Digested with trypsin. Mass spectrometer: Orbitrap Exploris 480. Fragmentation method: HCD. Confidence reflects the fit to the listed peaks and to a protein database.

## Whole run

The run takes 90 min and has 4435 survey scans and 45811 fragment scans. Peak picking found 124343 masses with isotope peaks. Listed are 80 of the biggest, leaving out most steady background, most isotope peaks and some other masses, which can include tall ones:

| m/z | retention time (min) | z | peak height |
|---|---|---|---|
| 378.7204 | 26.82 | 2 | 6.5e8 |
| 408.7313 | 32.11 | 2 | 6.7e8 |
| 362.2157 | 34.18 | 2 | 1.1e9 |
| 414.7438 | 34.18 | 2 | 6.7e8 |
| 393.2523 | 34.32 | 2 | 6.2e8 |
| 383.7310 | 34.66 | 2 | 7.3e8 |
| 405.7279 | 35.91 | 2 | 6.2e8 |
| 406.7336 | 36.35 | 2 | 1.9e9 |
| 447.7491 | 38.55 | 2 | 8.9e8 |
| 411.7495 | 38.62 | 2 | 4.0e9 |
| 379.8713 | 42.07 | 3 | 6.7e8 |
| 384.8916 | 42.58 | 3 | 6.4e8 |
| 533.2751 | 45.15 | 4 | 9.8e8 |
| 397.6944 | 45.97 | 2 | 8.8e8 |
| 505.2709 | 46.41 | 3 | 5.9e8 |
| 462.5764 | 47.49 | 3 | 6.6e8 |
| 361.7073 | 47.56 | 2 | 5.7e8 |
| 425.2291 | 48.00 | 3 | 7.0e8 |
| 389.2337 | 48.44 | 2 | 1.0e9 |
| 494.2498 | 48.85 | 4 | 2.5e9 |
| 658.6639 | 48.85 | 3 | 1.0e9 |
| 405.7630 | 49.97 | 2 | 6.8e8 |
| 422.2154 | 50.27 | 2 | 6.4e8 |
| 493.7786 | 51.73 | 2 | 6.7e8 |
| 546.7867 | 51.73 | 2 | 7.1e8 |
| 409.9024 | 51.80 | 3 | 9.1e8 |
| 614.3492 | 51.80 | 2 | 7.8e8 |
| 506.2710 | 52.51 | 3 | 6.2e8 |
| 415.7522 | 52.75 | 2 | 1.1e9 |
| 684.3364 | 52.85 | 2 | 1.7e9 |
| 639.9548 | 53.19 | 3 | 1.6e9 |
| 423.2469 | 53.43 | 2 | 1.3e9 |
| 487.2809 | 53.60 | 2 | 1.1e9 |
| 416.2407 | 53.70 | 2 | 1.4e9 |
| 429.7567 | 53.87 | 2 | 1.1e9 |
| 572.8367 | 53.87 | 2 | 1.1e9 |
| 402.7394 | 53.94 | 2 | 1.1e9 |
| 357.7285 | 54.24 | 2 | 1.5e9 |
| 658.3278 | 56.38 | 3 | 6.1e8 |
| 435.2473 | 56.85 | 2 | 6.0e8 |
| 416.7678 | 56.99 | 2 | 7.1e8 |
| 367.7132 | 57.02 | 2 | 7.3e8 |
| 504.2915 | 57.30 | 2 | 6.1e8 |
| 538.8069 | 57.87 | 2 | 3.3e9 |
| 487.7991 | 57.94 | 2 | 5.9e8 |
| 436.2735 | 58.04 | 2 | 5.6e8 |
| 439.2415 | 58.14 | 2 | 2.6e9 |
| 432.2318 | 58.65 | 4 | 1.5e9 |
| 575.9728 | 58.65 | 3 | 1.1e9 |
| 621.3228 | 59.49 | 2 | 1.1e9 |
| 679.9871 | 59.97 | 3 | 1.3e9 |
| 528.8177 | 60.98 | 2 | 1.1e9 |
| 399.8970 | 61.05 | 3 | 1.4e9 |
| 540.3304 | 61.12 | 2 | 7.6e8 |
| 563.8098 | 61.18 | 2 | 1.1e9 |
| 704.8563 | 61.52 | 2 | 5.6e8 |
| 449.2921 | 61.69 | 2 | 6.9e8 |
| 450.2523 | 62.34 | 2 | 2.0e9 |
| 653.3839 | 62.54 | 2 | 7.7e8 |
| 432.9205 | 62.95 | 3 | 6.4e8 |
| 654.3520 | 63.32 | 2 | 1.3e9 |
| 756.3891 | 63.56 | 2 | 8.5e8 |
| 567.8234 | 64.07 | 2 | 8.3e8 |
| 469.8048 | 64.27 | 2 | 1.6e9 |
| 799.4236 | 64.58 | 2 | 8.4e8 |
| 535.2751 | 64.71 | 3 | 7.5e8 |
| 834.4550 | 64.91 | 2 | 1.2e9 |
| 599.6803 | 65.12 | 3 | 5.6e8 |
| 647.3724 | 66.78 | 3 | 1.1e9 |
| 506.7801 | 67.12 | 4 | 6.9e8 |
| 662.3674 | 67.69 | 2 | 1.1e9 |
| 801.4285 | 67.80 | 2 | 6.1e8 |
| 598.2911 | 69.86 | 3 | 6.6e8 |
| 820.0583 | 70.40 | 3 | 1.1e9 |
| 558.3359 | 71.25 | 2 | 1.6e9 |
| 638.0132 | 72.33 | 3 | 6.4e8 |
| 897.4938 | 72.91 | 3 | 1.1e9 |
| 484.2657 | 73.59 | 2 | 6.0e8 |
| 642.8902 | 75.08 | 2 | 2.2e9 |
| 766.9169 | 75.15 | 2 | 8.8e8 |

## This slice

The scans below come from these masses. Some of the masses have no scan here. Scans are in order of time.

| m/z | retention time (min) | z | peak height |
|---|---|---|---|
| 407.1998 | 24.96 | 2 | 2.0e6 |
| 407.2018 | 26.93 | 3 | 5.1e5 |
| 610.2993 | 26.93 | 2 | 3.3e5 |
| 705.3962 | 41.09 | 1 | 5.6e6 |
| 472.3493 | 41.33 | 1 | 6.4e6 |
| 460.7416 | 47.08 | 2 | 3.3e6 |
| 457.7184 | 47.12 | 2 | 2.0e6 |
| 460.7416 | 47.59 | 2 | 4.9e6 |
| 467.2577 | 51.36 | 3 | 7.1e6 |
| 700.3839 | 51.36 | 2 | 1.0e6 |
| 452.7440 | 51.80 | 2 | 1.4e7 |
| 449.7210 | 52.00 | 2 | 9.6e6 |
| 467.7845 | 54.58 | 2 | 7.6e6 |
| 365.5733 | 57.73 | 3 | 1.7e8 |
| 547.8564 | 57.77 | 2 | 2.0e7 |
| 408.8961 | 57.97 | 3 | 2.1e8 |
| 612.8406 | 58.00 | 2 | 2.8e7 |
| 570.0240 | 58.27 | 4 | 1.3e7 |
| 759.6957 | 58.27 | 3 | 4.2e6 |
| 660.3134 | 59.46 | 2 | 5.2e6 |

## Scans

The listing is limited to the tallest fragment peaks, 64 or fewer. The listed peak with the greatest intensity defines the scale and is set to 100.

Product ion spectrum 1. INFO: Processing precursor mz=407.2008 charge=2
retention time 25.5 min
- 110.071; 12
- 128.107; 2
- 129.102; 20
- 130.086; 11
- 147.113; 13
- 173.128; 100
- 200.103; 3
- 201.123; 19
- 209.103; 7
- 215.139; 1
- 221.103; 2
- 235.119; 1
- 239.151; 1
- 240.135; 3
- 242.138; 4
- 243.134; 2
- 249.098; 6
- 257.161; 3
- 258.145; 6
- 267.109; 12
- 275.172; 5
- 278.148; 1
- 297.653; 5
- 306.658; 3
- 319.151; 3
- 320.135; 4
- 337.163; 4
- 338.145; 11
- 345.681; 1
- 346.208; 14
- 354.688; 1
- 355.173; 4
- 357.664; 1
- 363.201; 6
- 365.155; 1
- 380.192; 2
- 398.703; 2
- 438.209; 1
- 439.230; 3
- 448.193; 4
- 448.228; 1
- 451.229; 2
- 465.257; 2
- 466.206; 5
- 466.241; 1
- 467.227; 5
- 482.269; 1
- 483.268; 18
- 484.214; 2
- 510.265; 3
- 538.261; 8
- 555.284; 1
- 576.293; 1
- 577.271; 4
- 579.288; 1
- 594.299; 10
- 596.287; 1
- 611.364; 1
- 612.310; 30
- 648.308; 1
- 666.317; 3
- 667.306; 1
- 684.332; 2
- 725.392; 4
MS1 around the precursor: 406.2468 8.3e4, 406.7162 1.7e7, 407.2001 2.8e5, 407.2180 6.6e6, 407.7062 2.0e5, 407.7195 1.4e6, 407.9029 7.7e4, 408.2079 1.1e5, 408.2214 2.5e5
Best hit: no peptide assigned

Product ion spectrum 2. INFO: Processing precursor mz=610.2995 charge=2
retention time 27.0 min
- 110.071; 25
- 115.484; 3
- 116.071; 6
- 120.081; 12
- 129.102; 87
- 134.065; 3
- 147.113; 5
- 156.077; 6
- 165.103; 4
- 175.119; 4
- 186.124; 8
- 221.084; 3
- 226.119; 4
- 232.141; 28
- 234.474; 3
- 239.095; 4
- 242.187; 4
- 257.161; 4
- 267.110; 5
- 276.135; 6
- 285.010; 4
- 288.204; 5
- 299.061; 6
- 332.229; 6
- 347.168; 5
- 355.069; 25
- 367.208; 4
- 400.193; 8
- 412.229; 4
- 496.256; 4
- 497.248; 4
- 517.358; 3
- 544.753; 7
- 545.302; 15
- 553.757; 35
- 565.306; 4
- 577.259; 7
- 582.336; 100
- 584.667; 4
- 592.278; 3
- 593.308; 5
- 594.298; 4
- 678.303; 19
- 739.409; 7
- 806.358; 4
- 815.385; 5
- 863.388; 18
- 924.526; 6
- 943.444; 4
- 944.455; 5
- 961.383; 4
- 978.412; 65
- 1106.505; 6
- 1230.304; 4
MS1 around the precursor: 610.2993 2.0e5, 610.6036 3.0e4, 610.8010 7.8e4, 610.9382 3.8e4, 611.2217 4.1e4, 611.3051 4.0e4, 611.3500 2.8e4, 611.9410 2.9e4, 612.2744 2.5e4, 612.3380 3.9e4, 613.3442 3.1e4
Best hit: IKDGQTTEDGR (confidence 0.99)
Explained peaks:
- 175.12: y1
- 232.14: y2
- 242.19: b2
- 347.17: y3
- 544.75: y10-H2O^2
- 553.76: y10^2
- 577.26: y5
- 678.30: y6
- 806.36: y7
- 863.39: y8
- 961.38: y9-NH3
- 978.41: y9
- 1106.51: y10

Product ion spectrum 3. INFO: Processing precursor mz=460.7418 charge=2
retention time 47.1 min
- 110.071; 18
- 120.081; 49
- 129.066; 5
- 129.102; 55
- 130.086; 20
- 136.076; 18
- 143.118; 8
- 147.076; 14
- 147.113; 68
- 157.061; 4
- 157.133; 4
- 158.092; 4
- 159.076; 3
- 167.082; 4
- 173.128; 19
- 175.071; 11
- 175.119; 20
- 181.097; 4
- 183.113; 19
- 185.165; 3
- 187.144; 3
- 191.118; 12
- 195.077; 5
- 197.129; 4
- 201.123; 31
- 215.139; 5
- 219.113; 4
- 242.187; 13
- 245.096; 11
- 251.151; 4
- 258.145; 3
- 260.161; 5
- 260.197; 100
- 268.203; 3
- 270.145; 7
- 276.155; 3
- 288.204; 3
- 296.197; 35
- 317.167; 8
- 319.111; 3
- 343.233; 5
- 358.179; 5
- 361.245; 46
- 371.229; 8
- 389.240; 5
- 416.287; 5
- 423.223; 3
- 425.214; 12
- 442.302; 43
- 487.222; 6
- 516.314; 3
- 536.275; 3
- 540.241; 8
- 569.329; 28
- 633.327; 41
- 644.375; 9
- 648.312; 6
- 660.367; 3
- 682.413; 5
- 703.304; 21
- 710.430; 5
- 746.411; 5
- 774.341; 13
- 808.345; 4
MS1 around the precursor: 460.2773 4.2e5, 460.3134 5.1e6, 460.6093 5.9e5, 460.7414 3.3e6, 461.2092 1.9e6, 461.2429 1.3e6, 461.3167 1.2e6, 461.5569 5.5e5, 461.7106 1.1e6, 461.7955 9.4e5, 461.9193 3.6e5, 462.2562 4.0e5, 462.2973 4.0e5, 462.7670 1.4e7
Best hit: SSLPM[Oxidation]IEK (confidence 0.99)
Explained peaks:
- 129.10: y1-H2O
- 130.09: y1-NH3
- 147.08: a2
- 147.11: y1
- 157.06: b2-H2O
- 175.07: b2
- 258.15: y2-H2O
- 260.16: a3
- 270.15: b3-H2O
- 276.16: y2
- 317.17: y5^2
- 358.18: internal-LPM[Oxidation]
- 371.23: y3-H2O
- 389.24: y3
- 487.22: internal-PM[Oxidation]IE
- 536.28: y4
- 569.33: y5-CH4SO
- 633.33: y5
- 682.41: y6-CH4SO
- 746.41: y6

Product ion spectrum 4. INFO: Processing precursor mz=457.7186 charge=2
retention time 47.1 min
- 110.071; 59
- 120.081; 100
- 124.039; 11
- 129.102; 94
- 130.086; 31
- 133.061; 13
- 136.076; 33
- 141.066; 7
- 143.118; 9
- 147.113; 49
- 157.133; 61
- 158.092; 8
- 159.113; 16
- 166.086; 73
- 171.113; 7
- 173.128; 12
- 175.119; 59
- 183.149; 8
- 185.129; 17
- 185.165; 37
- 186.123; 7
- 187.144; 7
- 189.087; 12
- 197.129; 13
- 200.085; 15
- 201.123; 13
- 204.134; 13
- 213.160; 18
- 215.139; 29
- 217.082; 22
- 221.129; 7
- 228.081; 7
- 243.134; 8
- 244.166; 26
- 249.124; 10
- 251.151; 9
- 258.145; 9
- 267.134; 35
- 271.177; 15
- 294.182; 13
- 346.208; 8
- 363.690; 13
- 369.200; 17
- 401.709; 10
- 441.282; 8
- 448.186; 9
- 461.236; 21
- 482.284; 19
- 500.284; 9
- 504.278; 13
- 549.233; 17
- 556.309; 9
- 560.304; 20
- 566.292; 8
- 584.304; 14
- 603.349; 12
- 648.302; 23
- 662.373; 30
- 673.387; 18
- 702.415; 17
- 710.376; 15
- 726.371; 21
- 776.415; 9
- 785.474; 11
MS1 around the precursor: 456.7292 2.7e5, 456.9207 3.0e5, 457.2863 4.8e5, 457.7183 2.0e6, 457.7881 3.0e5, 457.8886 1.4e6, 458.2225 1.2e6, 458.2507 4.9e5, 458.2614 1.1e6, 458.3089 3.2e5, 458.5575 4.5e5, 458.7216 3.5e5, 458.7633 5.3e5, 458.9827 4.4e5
Best hit: KM[Oxidation]GDTVTF (confidence 0.99)
Explained peaks:
- 120.08: F immonium
- 166.09: y1
- 249.12: y2-H2O
- 267.13: y2
- 448.19: b4
- 549.23: b5
- 584.30: b6-CH4SO
- 648.30: b6

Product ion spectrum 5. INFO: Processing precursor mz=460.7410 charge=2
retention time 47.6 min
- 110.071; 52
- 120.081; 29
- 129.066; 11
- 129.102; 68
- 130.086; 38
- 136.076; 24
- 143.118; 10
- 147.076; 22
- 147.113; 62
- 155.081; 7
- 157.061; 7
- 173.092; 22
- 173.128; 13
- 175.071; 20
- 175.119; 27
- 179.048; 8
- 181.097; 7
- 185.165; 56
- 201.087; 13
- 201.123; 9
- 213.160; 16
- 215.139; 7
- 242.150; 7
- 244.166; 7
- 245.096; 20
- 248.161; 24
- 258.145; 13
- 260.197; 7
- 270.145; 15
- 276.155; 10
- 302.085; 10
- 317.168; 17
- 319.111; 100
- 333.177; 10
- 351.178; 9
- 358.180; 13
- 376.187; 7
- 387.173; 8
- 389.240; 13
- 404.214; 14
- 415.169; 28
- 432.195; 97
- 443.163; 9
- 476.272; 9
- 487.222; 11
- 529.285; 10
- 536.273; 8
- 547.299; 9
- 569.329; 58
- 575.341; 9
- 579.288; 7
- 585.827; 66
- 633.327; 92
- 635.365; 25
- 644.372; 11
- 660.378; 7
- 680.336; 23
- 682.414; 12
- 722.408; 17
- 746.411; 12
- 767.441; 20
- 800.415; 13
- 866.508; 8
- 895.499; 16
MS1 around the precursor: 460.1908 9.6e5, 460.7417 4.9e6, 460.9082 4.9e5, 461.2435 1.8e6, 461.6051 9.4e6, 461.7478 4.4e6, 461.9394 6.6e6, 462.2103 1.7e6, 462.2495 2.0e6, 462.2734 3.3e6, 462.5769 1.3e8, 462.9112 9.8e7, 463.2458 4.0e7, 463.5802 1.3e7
Same precursor as scan 3. The peaks in common include scan 3's b2, y1, y2, y3, y4, y5, y5^2 and y6.
Best hit: SSLPM[Oxidation]IEK (confidence 0.99)
Explained peaks:
- 129.10: y1-H2O
- 130.09: y1-NH3
- 147.08: a2
- 147.11: y1
- 157.06: b2-H2O
- 175.07: b2
- 258.15: y2-H2O
- 270.15: b3-H2O
- 276.16: y2
- 317.17: y5^2
- 358.18: internal-LPM[Oxidation]
- 389.24: y3
- 487.22: internal-PM[Oxidation]IE
- 536.27: y4
- 569.33: y5-CH4SO
- 633.33: y5
- 682.41: y6-CH4SO
- 746.41: y6

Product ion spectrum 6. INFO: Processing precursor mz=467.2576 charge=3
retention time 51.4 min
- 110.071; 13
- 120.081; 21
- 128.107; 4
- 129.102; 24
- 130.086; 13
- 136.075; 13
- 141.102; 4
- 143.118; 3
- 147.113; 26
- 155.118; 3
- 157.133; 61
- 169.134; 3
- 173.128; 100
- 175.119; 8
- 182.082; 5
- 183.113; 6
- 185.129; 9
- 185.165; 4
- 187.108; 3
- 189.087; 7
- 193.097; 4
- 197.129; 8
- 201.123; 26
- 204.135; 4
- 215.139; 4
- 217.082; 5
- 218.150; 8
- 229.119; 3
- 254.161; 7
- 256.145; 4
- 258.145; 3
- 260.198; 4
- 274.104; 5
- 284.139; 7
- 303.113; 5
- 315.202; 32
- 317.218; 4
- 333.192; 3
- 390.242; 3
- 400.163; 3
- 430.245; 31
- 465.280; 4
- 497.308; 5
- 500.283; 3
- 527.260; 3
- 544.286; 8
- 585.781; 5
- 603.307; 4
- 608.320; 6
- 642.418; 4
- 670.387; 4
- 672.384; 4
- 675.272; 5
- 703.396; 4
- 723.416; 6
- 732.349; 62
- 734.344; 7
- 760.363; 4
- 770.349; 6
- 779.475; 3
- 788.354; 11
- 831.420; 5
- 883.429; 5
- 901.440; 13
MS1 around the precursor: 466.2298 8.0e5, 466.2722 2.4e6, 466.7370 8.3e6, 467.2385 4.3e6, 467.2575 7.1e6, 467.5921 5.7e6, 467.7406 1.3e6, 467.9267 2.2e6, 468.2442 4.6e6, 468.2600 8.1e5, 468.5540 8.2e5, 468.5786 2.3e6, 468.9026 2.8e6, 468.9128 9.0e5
Best hit: AISEGYHTLIPAK (confidence 0.99)
Explained peaks:
- 110.07: H immonium
- 129.10: y1-H2O
- 130.09: y1-NH3
- 136.08: Y immonium
- 147.11: y1
- 157.13: a2
- 185.13: b2
- 201.12: y2-NH3
- 218.15: y2
- 274.10: internal-SEG
- 315.20: y3
- 390.24: y7^2
- 465.28: internal-HTLI
- 500.28: y9^2
- 608.32: y11^2
- 642.42: y6
- 779.48: y7
Apparently also in the isolation window: TVGMNPWK, 2+, precursor 466.74. Ions: b3 258.15, y2 333.19, y3 430.25, y4 544.29, y6 732.35, y7 831.42

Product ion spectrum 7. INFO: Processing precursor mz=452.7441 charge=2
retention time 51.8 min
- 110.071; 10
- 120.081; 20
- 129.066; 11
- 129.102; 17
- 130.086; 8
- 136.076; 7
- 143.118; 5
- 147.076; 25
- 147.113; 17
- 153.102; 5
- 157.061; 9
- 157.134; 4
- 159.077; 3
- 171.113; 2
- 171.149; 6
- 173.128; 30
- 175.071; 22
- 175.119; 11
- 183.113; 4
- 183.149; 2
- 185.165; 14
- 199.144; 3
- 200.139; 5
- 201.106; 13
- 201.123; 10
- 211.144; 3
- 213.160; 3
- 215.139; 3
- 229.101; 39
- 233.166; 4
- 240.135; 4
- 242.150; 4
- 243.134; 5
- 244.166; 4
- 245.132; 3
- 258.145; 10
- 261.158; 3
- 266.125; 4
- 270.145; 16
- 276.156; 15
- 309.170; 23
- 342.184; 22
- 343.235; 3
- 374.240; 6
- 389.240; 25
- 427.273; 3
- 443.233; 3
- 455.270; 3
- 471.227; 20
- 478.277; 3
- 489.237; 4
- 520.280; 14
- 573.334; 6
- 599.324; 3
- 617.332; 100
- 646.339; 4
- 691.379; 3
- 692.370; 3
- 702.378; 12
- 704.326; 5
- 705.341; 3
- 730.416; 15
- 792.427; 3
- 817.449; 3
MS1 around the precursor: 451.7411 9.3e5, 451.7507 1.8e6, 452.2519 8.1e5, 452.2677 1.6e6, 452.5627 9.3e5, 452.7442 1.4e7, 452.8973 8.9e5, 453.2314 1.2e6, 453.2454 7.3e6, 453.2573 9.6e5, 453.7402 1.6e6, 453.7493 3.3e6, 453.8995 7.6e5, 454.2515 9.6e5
Compared with scan 5, the neutral mass is about 15.99 Da lighter. Recurring here: scan 5's b2, y1, y2 and y3. Moved by the same mass, divided by the ion's charge: that scan's y4 to 520.28, y5 to 617.33, y5^2 to 309.17, y6 to 730.42.
Best hit: SSLPMIEK (confidence 0.99)
Explained peaks:
- 129.10: y1-H2O
- 130.09: y1-NH3
- 147.08: a2
- 147.11: y1
- 157.06: b2-H2O
- 173.13: internal-SL-CO
- 175.07: b2
- 183.11: internal-SL-H2O
- 183.15: internal-LP-CO
- 201.11: internal-PM-CO
- 201.12: internal-SL
- 211.14: internal-LP
- 215.14: internal-IE-CO
- 229.10: internal-PM
- 243.13: internal-IE
- 245.13: internal-MI
- 258.15: y2-H2O
- 270.15: b3-H2O
- 276.16: y2
- 309.17: y5^2
- 342.18: internal-LPM
- 389.24: y3
- 455.27: internal-LPMI
- 471.23: internal-PMIE
- 520.28: y4
- 599.32: y5-H2O
- 617.33: y5
- 730.42: y6
- 817.45: y7

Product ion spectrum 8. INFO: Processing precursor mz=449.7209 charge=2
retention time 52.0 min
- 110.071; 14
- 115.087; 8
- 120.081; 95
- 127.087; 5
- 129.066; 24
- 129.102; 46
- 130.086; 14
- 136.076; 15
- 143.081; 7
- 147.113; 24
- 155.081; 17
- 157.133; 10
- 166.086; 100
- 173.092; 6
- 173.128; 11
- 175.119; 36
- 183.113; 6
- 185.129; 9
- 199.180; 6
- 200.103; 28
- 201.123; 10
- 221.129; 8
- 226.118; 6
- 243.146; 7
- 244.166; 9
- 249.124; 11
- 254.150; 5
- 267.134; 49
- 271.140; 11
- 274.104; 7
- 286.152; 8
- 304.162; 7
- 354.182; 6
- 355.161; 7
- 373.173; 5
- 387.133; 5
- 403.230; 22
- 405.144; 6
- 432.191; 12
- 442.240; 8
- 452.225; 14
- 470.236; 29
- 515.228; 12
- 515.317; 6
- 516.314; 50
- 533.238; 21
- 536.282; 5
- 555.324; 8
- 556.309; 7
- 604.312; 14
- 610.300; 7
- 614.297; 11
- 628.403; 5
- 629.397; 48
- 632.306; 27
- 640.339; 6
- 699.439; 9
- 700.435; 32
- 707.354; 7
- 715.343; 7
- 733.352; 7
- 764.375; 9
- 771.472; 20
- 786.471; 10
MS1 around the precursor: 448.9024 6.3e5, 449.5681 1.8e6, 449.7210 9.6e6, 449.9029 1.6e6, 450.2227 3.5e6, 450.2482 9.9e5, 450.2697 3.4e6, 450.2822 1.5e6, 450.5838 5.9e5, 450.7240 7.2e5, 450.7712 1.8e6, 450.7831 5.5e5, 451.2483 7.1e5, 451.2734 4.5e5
Compared with scan 4, the neutral mass is about 16.00 Da lighter. Shared peaks include scan 4's y1 and y2. Moved by the same mass: that scan's b4 to 432.19, b5 to 533.24, b6 to 632.31.
Best hit: KMGDTVTF (confidence 0.95)
Explained peaks:
- 120.08: F immonium
- 166.09: y1
- 249.12: y2-H2O
- 267.13: y2
- 274.10: internal-GDT
- 373.17: internal-GDTV
- 405.14: internal-MGDT
- 432.19: b4
- 515.23: b5-H2O
- 533.24: b5
- 604.31: a6
- 614.30: b6-H2O
- 632.31: b6
- 715.34: b7-H2O
- 733.35: b7

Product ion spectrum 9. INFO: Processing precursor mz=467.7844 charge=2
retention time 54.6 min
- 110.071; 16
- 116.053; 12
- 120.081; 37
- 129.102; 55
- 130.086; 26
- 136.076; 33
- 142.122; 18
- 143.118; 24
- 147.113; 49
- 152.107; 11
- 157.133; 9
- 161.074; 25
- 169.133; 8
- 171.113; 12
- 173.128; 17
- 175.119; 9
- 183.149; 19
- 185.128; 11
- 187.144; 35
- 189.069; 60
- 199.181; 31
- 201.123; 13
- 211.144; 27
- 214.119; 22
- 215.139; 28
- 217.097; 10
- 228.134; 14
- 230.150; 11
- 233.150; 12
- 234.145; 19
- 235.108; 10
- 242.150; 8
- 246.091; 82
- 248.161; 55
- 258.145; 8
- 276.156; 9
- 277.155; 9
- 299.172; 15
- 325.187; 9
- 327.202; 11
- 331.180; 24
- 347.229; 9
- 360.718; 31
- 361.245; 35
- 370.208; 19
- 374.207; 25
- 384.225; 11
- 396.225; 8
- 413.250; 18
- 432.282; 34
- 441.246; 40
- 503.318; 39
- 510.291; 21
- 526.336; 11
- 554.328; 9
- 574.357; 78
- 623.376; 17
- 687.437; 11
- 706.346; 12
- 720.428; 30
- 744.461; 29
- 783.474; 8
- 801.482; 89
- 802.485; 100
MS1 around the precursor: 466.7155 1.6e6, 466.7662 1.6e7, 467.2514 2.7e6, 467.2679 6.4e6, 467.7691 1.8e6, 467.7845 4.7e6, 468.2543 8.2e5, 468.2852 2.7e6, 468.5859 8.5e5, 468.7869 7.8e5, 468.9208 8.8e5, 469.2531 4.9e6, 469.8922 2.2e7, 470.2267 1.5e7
Best hit: LTPLYISK (confidence 0.99)
Explained peaks:
- 129.10: y1-H2O
- 130.09: y1-NH3
- 136.08: Y immonium
- 147.11: y1
- 187.14: a2
- 215.14: b2
- 234.15: y2
- 347.23: y3
- 360.72: y6^2
- 510.29: y4
- 623.38: y5
- 720.43: y6
Apparently also in the isolation window: MGGLAAALTK, 2+, precursor 466.77. Ions: b2 189.07, b3 246.09, y2 248.16, y3 361.25, y4 432.28, y5 503.32, y6 574.36, y7 687.44, y8 744.46, y9 801.48

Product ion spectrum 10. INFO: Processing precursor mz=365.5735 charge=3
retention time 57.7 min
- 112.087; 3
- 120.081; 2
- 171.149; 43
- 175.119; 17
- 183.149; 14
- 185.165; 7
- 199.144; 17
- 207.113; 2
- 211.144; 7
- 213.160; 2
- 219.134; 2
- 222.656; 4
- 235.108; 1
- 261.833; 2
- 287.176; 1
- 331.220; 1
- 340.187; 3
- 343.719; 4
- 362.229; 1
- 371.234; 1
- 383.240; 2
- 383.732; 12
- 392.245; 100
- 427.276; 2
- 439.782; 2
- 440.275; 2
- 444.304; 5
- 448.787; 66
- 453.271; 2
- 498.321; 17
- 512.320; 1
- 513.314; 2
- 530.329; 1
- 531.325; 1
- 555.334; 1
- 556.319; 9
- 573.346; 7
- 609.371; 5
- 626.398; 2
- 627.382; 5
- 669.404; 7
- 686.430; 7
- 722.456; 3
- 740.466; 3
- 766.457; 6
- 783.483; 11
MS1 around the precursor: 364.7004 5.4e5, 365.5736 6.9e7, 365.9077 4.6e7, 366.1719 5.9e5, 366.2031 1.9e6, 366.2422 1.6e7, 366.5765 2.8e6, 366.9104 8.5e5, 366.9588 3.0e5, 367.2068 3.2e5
Best hit: VVLPIELRR (confidence 0.99)
Explained peaks:
- 112.09: R-NH3 immonium
- 171.15: a2
- 175.12: y1
- 183.15: internal-LP-CO
- 185.17: internal-VL-CO
- 199.14: b2
- 211.14: internal-LP
- 213.16: internal-VL
- 222.66: y3^2
- 261.83: y6^3
- 287.18: y4^2
- 331.22: y2
- 340.19: internal-PIE
- 343.72: y5^2
- 383.24: y6-H2O^2
- 383.73: y6-NH3^2
- 392.25: y6^2
- 427.28: y3-NH3
- 439.78: y7-H2O^2
- 440.28: y7-NH3^2
- 444.30: y3
- 448.79: y7^2
- 453.27: internal-LPIE
- 498.32: y8^2
- 512.32: internal-IELR
- 555.33: y4-H2O
- 556.32: y4-NH3
- 573.35: y4
- 609.37: internal-PIELR
- 669.40: y5-NH3
- 686.43: y5
- 766.46: y6-NH3
- 783.48: y6

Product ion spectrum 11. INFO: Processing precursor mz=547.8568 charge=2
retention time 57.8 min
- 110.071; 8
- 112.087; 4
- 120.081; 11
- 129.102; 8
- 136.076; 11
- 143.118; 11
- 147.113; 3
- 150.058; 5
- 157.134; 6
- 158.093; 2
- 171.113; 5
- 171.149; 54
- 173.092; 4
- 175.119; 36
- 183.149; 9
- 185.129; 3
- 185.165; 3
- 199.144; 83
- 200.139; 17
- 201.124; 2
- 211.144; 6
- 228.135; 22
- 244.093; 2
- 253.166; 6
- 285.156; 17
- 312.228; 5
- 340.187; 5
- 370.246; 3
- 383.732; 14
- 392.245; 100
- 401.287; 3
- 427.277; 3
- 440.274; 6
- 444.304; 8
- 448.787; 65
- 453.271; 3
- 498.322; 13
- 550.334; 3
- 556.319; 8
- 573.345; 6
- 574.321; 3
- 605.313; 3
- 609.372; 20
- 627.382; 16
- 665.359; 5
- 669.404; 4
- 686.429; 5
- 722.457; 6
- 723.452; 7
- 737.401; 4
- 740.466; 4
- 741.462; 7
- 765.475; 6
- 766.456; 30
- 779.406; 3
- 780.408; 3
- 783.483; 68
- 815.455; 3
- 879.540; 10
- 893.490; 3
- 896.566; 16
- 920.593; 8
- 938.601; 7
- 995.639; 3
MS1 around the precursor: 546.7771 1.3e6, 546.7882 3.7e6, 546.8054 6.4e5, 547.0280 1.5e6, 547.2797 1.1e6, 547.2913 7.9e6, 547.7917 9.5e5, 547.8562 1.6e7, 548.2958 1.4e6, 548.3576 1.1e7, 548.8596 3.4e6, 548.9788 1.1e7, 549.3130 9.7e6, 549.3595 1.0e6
The same neutral mass as scan 10, in a different charge state and at about the same time. Shared peaks include scan 10's y1, y3, y4, y5, y6, y6^2, y7^2 and y8^2.
Best hit: VVLPIELRR (confidence 0.99)
Explained peaks:
- 112.09: R-NH3 immonium
- 158.09: y1-NH3
- 171.15: a2
- 175.12: y1
- 183.15: internal-LP-CO
- 199.14: b2
- 211.14: internal-LP
- 312.23: b3
- 340.19: internal-PIE
- 383.73: y6-NH3^2
- 392.25: y6^2
- 427.28: y3-NH3
- 440.27: y7-NH3^2
- 444.30: y3
- 448.79: y7^2
- 453.27: internal-LPIE
- 498.32: y8^2
- 556.32: y4-NH3
- 573.35: y4
- 609.37: internal-PIELR
- 669.40: y5-NH3
- 686.43: y5
- 765.48: y6-H2O
- 766.46: y6-NH3
- 783.48: y6
- 879.54: y7-NH3
- 896.57: y7
- 920.59: b8
- 995.64: y8

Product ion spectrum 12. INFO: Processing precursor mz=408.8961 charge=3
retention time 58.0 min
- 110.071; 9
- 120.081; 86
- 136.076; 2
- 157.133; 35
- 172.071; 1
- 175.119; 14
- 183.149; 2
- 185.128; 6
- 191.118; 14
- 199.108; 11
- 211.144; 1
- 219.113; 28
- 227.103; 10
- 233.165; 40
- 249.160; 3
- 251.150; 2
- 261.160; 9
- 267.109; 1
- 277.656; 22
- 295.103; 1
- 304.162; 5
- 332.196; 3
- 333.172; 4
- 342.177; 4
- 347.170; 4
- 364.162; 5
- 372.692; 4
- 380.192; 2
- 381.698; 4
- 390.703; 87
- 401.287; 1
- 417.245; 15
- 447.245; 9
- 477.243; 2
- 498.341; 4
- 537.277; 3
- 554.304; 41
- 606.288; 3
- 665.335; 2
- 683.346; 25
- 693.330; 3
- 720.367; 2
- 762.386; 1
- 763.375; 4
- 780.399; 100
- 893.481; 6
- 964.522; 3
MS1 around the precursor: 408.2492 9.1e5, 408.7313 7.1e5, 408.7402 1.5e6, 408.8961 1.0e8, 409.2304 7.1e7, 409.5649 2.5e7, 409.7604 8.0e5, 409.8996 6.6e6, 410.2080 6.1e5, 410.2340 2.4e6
Best hit: LFALPEHLER (confidence 0.99)
Explained peaks:
- 110.07: H immonium
- 120.08: F immonium
- 157.13: internal-AL-CO
- 175.12: y1
- 183.15: internal-LP-CO
- 185.13: internal-AL
- 191.12: internal-FA-CO
- 199.11: internal-PE-CO
- 211.14: internal-LP
- 219.11: internal-FA
- 227.10: internal-PE
- 233.17: a2
- 251.15: internal-HL
- 261.16: b2
- 267.11: internal-EH
- 277.66: y4^2
- 304.16: y2
- 332.20: b3
- 333.17: y5-H2O^2
- 342.18: y5^2
- 364.16: internal-PEH
- 380.19: internal-EHL
- 381.70: y6-H2O^2
- 390.70: y6^2
- 417.25: y3
- 447.25: y7^2
- 477.24: internal-LPEH
- 537.28: y4-NH3
- 554.30: y4
- 606.29: internal-PEHLE
- 665.34: y5-H2O
- 683.35: y5
- 762.39: y6-H2O
- 763.38: y6-NH3
- 780.40: y6
- 893.48: y7
- 964.52: y8

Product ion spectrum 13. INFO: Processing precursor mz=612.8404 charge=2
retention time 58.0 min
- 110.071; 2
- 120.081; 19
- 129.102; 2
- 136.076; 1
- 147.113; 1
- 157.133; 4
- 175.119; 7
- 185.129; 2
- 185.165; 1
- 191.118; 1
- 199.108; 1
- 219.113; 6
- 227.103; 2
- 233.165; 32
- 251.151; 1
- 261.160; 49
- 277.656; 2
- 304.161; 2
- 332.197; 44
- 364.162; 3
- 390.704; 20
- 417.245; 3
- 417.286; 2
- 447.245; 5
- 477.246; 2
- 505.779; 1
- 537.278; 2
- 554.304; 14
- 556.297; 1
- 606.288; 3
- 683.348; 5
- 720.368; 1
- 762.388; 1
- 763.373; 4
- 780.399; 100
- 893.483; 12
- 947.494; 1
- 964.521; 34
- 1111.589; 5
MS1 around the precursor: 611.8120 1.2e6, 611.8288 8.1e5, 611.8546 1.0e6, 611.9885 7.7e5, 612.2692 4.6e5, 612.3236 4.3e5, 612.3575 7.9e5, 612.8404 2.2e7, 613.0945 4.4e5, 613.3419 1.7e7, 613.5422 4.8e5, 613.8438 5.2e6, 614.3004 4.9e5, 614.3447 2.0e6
The same neutral mass as scan 12, in a different charge state and at about the same time. Recurring here: that scan's y3, y4, y5, y6, y6^2, y7, y7^2 and y8.
Best hit: LFALPEHLER (confidence 0.99)
Explained peaks:
- 110.07: H immonium
- 120.08: F immonium
- 157.13: internal-AL-CO
- 175.12: y1
- 185.13: internal-AL
- 191.12: internal-FA-CO
- 199.11: internal-PE-CO
- 219.11: internal-FA
- 227.10: internal-PE
- 233.17: a2
- 251.15: internal-HL
- 261.16: b2
- 304.16: y2
- 332.20: b3
- 364.16: internal-PEH
- 390.70: y6^2
- 417.25: y3
- 447.25: y7^2
- 477.25: internal-LPEH
- 537.28: y4-NH3
- 554.30: y4
- 556.30: y9^2
- 606.29: internal-PEHLE
- 683.35: y5
- 762.39: y6-H2O
- 763.37: y6-NH3
- 780.40: y6
- 893.48: y7
- 947.49: y8-NH3
- 964.52: y8
- 1111.59: y9

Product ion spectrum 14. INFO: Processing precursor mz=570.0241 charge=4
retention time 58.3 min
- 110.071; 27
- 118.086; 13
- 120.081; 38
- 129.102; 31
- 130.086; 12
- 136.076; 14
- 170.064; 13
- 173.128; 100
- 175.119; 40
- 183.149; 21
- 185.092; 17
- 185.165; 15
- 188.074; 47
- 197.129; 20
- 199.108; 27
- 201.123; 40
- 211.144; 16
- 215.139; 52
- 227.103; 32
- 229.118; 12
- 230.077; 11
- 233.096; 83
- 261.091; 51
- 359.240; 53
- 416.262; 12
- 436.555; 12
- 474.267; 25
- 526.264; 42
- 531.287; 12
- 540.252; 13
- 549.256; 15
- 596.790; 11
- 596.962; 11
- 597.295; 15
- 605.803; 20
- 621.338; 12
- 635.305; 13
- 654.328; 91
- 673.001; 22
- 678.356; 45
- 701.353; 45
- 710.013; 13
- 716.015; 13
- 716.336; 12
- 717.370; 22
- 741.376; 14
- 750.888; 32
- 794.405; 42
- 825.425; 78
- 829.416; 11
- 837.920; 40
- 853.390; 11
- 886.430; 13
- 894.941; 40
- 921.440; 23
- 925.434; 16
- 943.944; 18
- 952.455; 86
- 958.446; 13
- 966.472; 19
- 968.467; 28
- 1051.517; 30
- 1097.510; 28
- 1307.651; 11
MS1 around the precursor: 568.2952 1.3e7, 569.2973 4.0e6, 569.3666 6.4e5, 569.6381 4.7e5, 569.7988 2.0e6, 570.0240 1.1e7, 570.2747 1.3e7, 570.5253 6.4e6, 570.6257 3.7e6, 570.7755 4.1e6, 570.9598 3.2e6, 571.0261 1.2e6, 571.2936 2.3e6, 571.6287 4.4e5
Best hit: MEIDNSSVGRHPEFGFDIAR (confidence 0.99)
Explained peaks:
- 110.07: H immonium
- 120.08: F immonium
- 175.12: y1
- 199.11: internal-PE-CO
- 227.10: internal-PE
- 229.12: internal-ID
- 230.08: internal-DN
- 233.10: a2
- 261.09: b2
- 359.24: y3
- 474.27: y4
- 526.26: y9^2
- 596.96: y16^3
- 597.30: y16^3 13C
- 621.34: y5
- 635.31: y17^3
- 673.00: y18^3
- 678.36: y6
- 701.35: y12^2
- 716.02: y19^3
- 750.89: y13^2
- 794.41: y14^2
- 825.43: y7
- 837.92: y15^2
- 886.43: y16-NH3^2
- 894.94: y16^2
- 943.94: y17-NH3^2
- 952.46: y17^2
- 1051.52: y9
Apparently also in the isolation window: SLTTPLEGGHWDIQR, 3+, precursor 570.63. Ions: b2 201.12, y3 416.26, y4 531.29, y5 717.37, y8 968.47, y9 1097.51, y11 1307.65

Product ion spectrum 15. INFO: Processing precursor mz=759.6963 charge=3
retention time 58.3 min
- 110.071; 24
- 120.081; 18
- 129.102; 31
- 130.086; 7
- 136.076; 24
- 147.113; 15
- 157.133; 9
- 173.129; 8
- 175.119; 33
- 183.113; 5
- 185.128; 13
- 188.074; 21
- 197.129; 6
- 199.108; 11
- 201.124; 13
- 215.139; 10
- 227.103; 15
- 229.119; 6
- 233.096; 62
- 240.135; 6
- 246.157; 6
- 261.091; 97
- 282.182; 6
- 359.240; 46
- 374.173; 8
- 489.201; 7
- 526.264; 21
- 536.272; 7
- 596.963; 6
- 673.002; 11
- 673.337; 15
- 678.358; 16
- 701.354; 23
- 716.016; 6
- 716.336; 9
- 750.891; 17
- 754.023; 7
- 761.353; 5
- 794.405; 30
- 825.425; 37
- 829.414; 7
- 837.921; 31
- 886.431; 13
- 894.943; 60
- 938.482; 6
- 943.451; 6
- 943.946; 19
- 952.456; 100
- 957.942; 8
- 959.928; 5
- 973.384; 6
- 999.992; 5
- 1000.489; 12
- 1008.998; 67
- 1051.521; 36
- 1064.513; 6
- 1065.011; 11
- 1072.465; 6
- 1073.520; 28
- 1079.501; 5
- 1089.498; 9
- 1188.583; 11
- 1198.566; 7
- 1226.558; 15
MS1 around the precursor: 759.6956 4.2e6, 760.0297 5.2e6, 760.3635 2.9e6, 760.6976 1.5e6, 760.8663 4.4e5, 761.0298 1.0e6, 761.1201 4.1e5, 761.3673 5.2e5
Same neutral mass as scan 14, at another charge and at about the same time. The peaks in common include scan 14's y12^2, y13^2, y14^2, y15^2, y16^2, y17^2, y18^3 and y19^3.
Best hit: MEIDNSSVGRHPEFGFDIAR (confidence 0.99)
Explained peaks:
- 110.07: H immonium
- 120.08: F immonium
- 157.13: internal-IA-CO
- 175.12: y1
- 185.13: internal-IA
- 199.11: internal-PE-CO
- 201.12: internal-ID-CO
- 227.10: internal-PE
- 229.12: internal-ID
- 233.10: a2
- 246.16: y2
- 261.09: b2
- 359.24: y3
- 374.17: b3
- 489.20: b4
- 526.26: y9^2
- 673.00: y18^3
- 673.34: y18^3 13C
- 678.36: y6
- 701.35: y12^2
- 716.02: y19^3
- 750.89: y13^2
- 754.02: precursor-NH3^3
- 794.41: y14^2
- 825.43: y7
- 829.41: y15-NH3^2
- 837.92: y15^2
- 886.43: y16-NH3^2
- 894.94: y16^2
- 943.45: y17-H2O^2
- 943.95: y17-NH3^2
- 952.46: y17^2
- 959.93: b17^2
- 999.99: y18-H2O^2
- 1000.49: y18-NH3^2
- 1009.00: y18^2
- 1051.52: y9
- 1064.51: y19-H2O^2
- 1065.01: y19-NH3^2
- 1072.47: b10-NH3
- 1073.52: y19^2
- 1089.50: b10
- 1188.58: y10
- 1198.57: a11
- 1226.56: b11

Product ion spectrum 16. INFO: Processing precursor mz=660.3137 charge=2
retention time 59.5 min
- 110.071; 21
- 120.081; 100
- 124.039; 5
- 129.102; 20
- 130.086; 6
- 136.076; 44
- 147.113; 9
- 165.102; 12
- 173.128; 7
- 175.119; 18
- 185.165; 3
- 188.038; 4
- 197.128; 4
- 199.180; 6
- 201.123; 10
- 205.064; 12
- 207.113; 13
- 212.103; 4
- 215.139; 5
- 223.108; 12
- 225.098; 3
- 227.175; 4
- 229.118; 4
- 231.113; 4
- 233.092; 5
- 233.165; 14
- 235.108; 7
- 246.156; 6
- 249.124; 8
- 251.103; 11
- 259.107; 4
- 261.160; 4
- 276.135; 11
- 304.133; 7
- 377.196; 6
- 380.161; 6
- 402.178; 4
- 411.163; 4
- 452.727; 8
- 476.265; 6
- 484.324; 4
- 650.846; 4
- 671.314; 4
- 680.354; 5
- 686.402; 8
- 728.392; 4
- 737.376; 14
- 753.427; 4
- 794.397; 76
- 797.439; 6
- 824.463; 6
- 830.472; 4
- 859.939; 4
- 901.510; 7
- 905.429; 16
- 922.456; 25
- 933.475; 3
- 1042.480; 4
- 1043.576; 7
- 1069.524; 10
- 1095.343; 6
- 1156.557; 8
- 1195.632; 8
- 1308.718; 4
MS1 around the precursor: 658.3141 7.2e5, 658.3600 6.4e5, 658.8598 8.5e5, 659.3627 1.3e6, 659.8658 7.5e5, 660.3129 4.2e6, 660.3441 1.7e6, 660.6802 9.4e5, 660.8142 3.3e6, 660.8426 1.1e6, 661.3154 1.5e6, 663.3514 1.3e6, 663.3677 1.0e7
Best hit: YSFQGGGFVMAR (confidence 0.99)
Explained peaks:
- 120.08: F immonium
- 136.08: Y immonium
- 175.12: y1
- 207.11: internal-SF-CO
- 223.11: a2
- 233.09: b2-H2O
- 235.11: internal-SF
- 246.16: y2
- 251.10: b2
- 276.14: internal-FQ
- 377.20: y3
- 380.16: b3-H2O
- 476.27: y4
- 680.35: y6
- 737.38: y7
- 794.40: y8
- 905.43: y9-NH3
- 922.46: y9
- 1069.52: y10
- 1156.56: y11

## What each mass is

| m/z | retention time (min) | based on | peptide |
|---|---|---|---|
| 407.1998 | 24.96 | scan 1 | no label |
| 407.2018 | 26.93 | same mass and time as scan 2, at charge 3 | IKDGQTTEDGR |
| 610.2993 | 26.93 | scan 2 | IKDGQTTEDGR |
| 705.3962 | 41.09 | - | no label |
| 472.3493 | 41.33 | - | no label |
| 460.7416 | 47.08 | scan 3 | SSLPM[Oxidation]IEK |
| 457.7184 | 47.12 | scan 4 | KM[Oxidation]GDTVTF |
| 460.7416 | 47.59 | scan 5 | SSLPM[Oxidation]IEK |
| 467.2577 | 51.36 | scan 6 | AISEGYHTLIPAK |
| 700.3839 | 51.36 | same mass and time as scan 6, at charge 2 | AISEGYHTLIPAK |
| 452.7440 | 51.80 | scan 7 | SSLPMIEK |
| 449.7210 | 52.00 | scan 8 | KMGDTVTF |
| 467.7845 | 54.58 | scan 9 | LTPLYISK |
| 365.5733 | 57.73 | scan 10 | VVLPIELRR |
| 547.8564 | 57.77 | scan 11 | VVLPIELRR |
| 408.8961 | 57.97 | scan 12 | LFALPEHLER |
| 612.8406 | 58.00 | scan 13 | LFALPEHLER |
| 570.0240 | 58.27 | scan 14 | MEIDNSSVGRHPEFGFDIAR |
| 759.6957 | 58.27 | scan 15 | MEIDNSSVGRHPEFGFDIAR |
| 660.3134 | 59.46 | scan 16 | YSFQGGGFVMAR |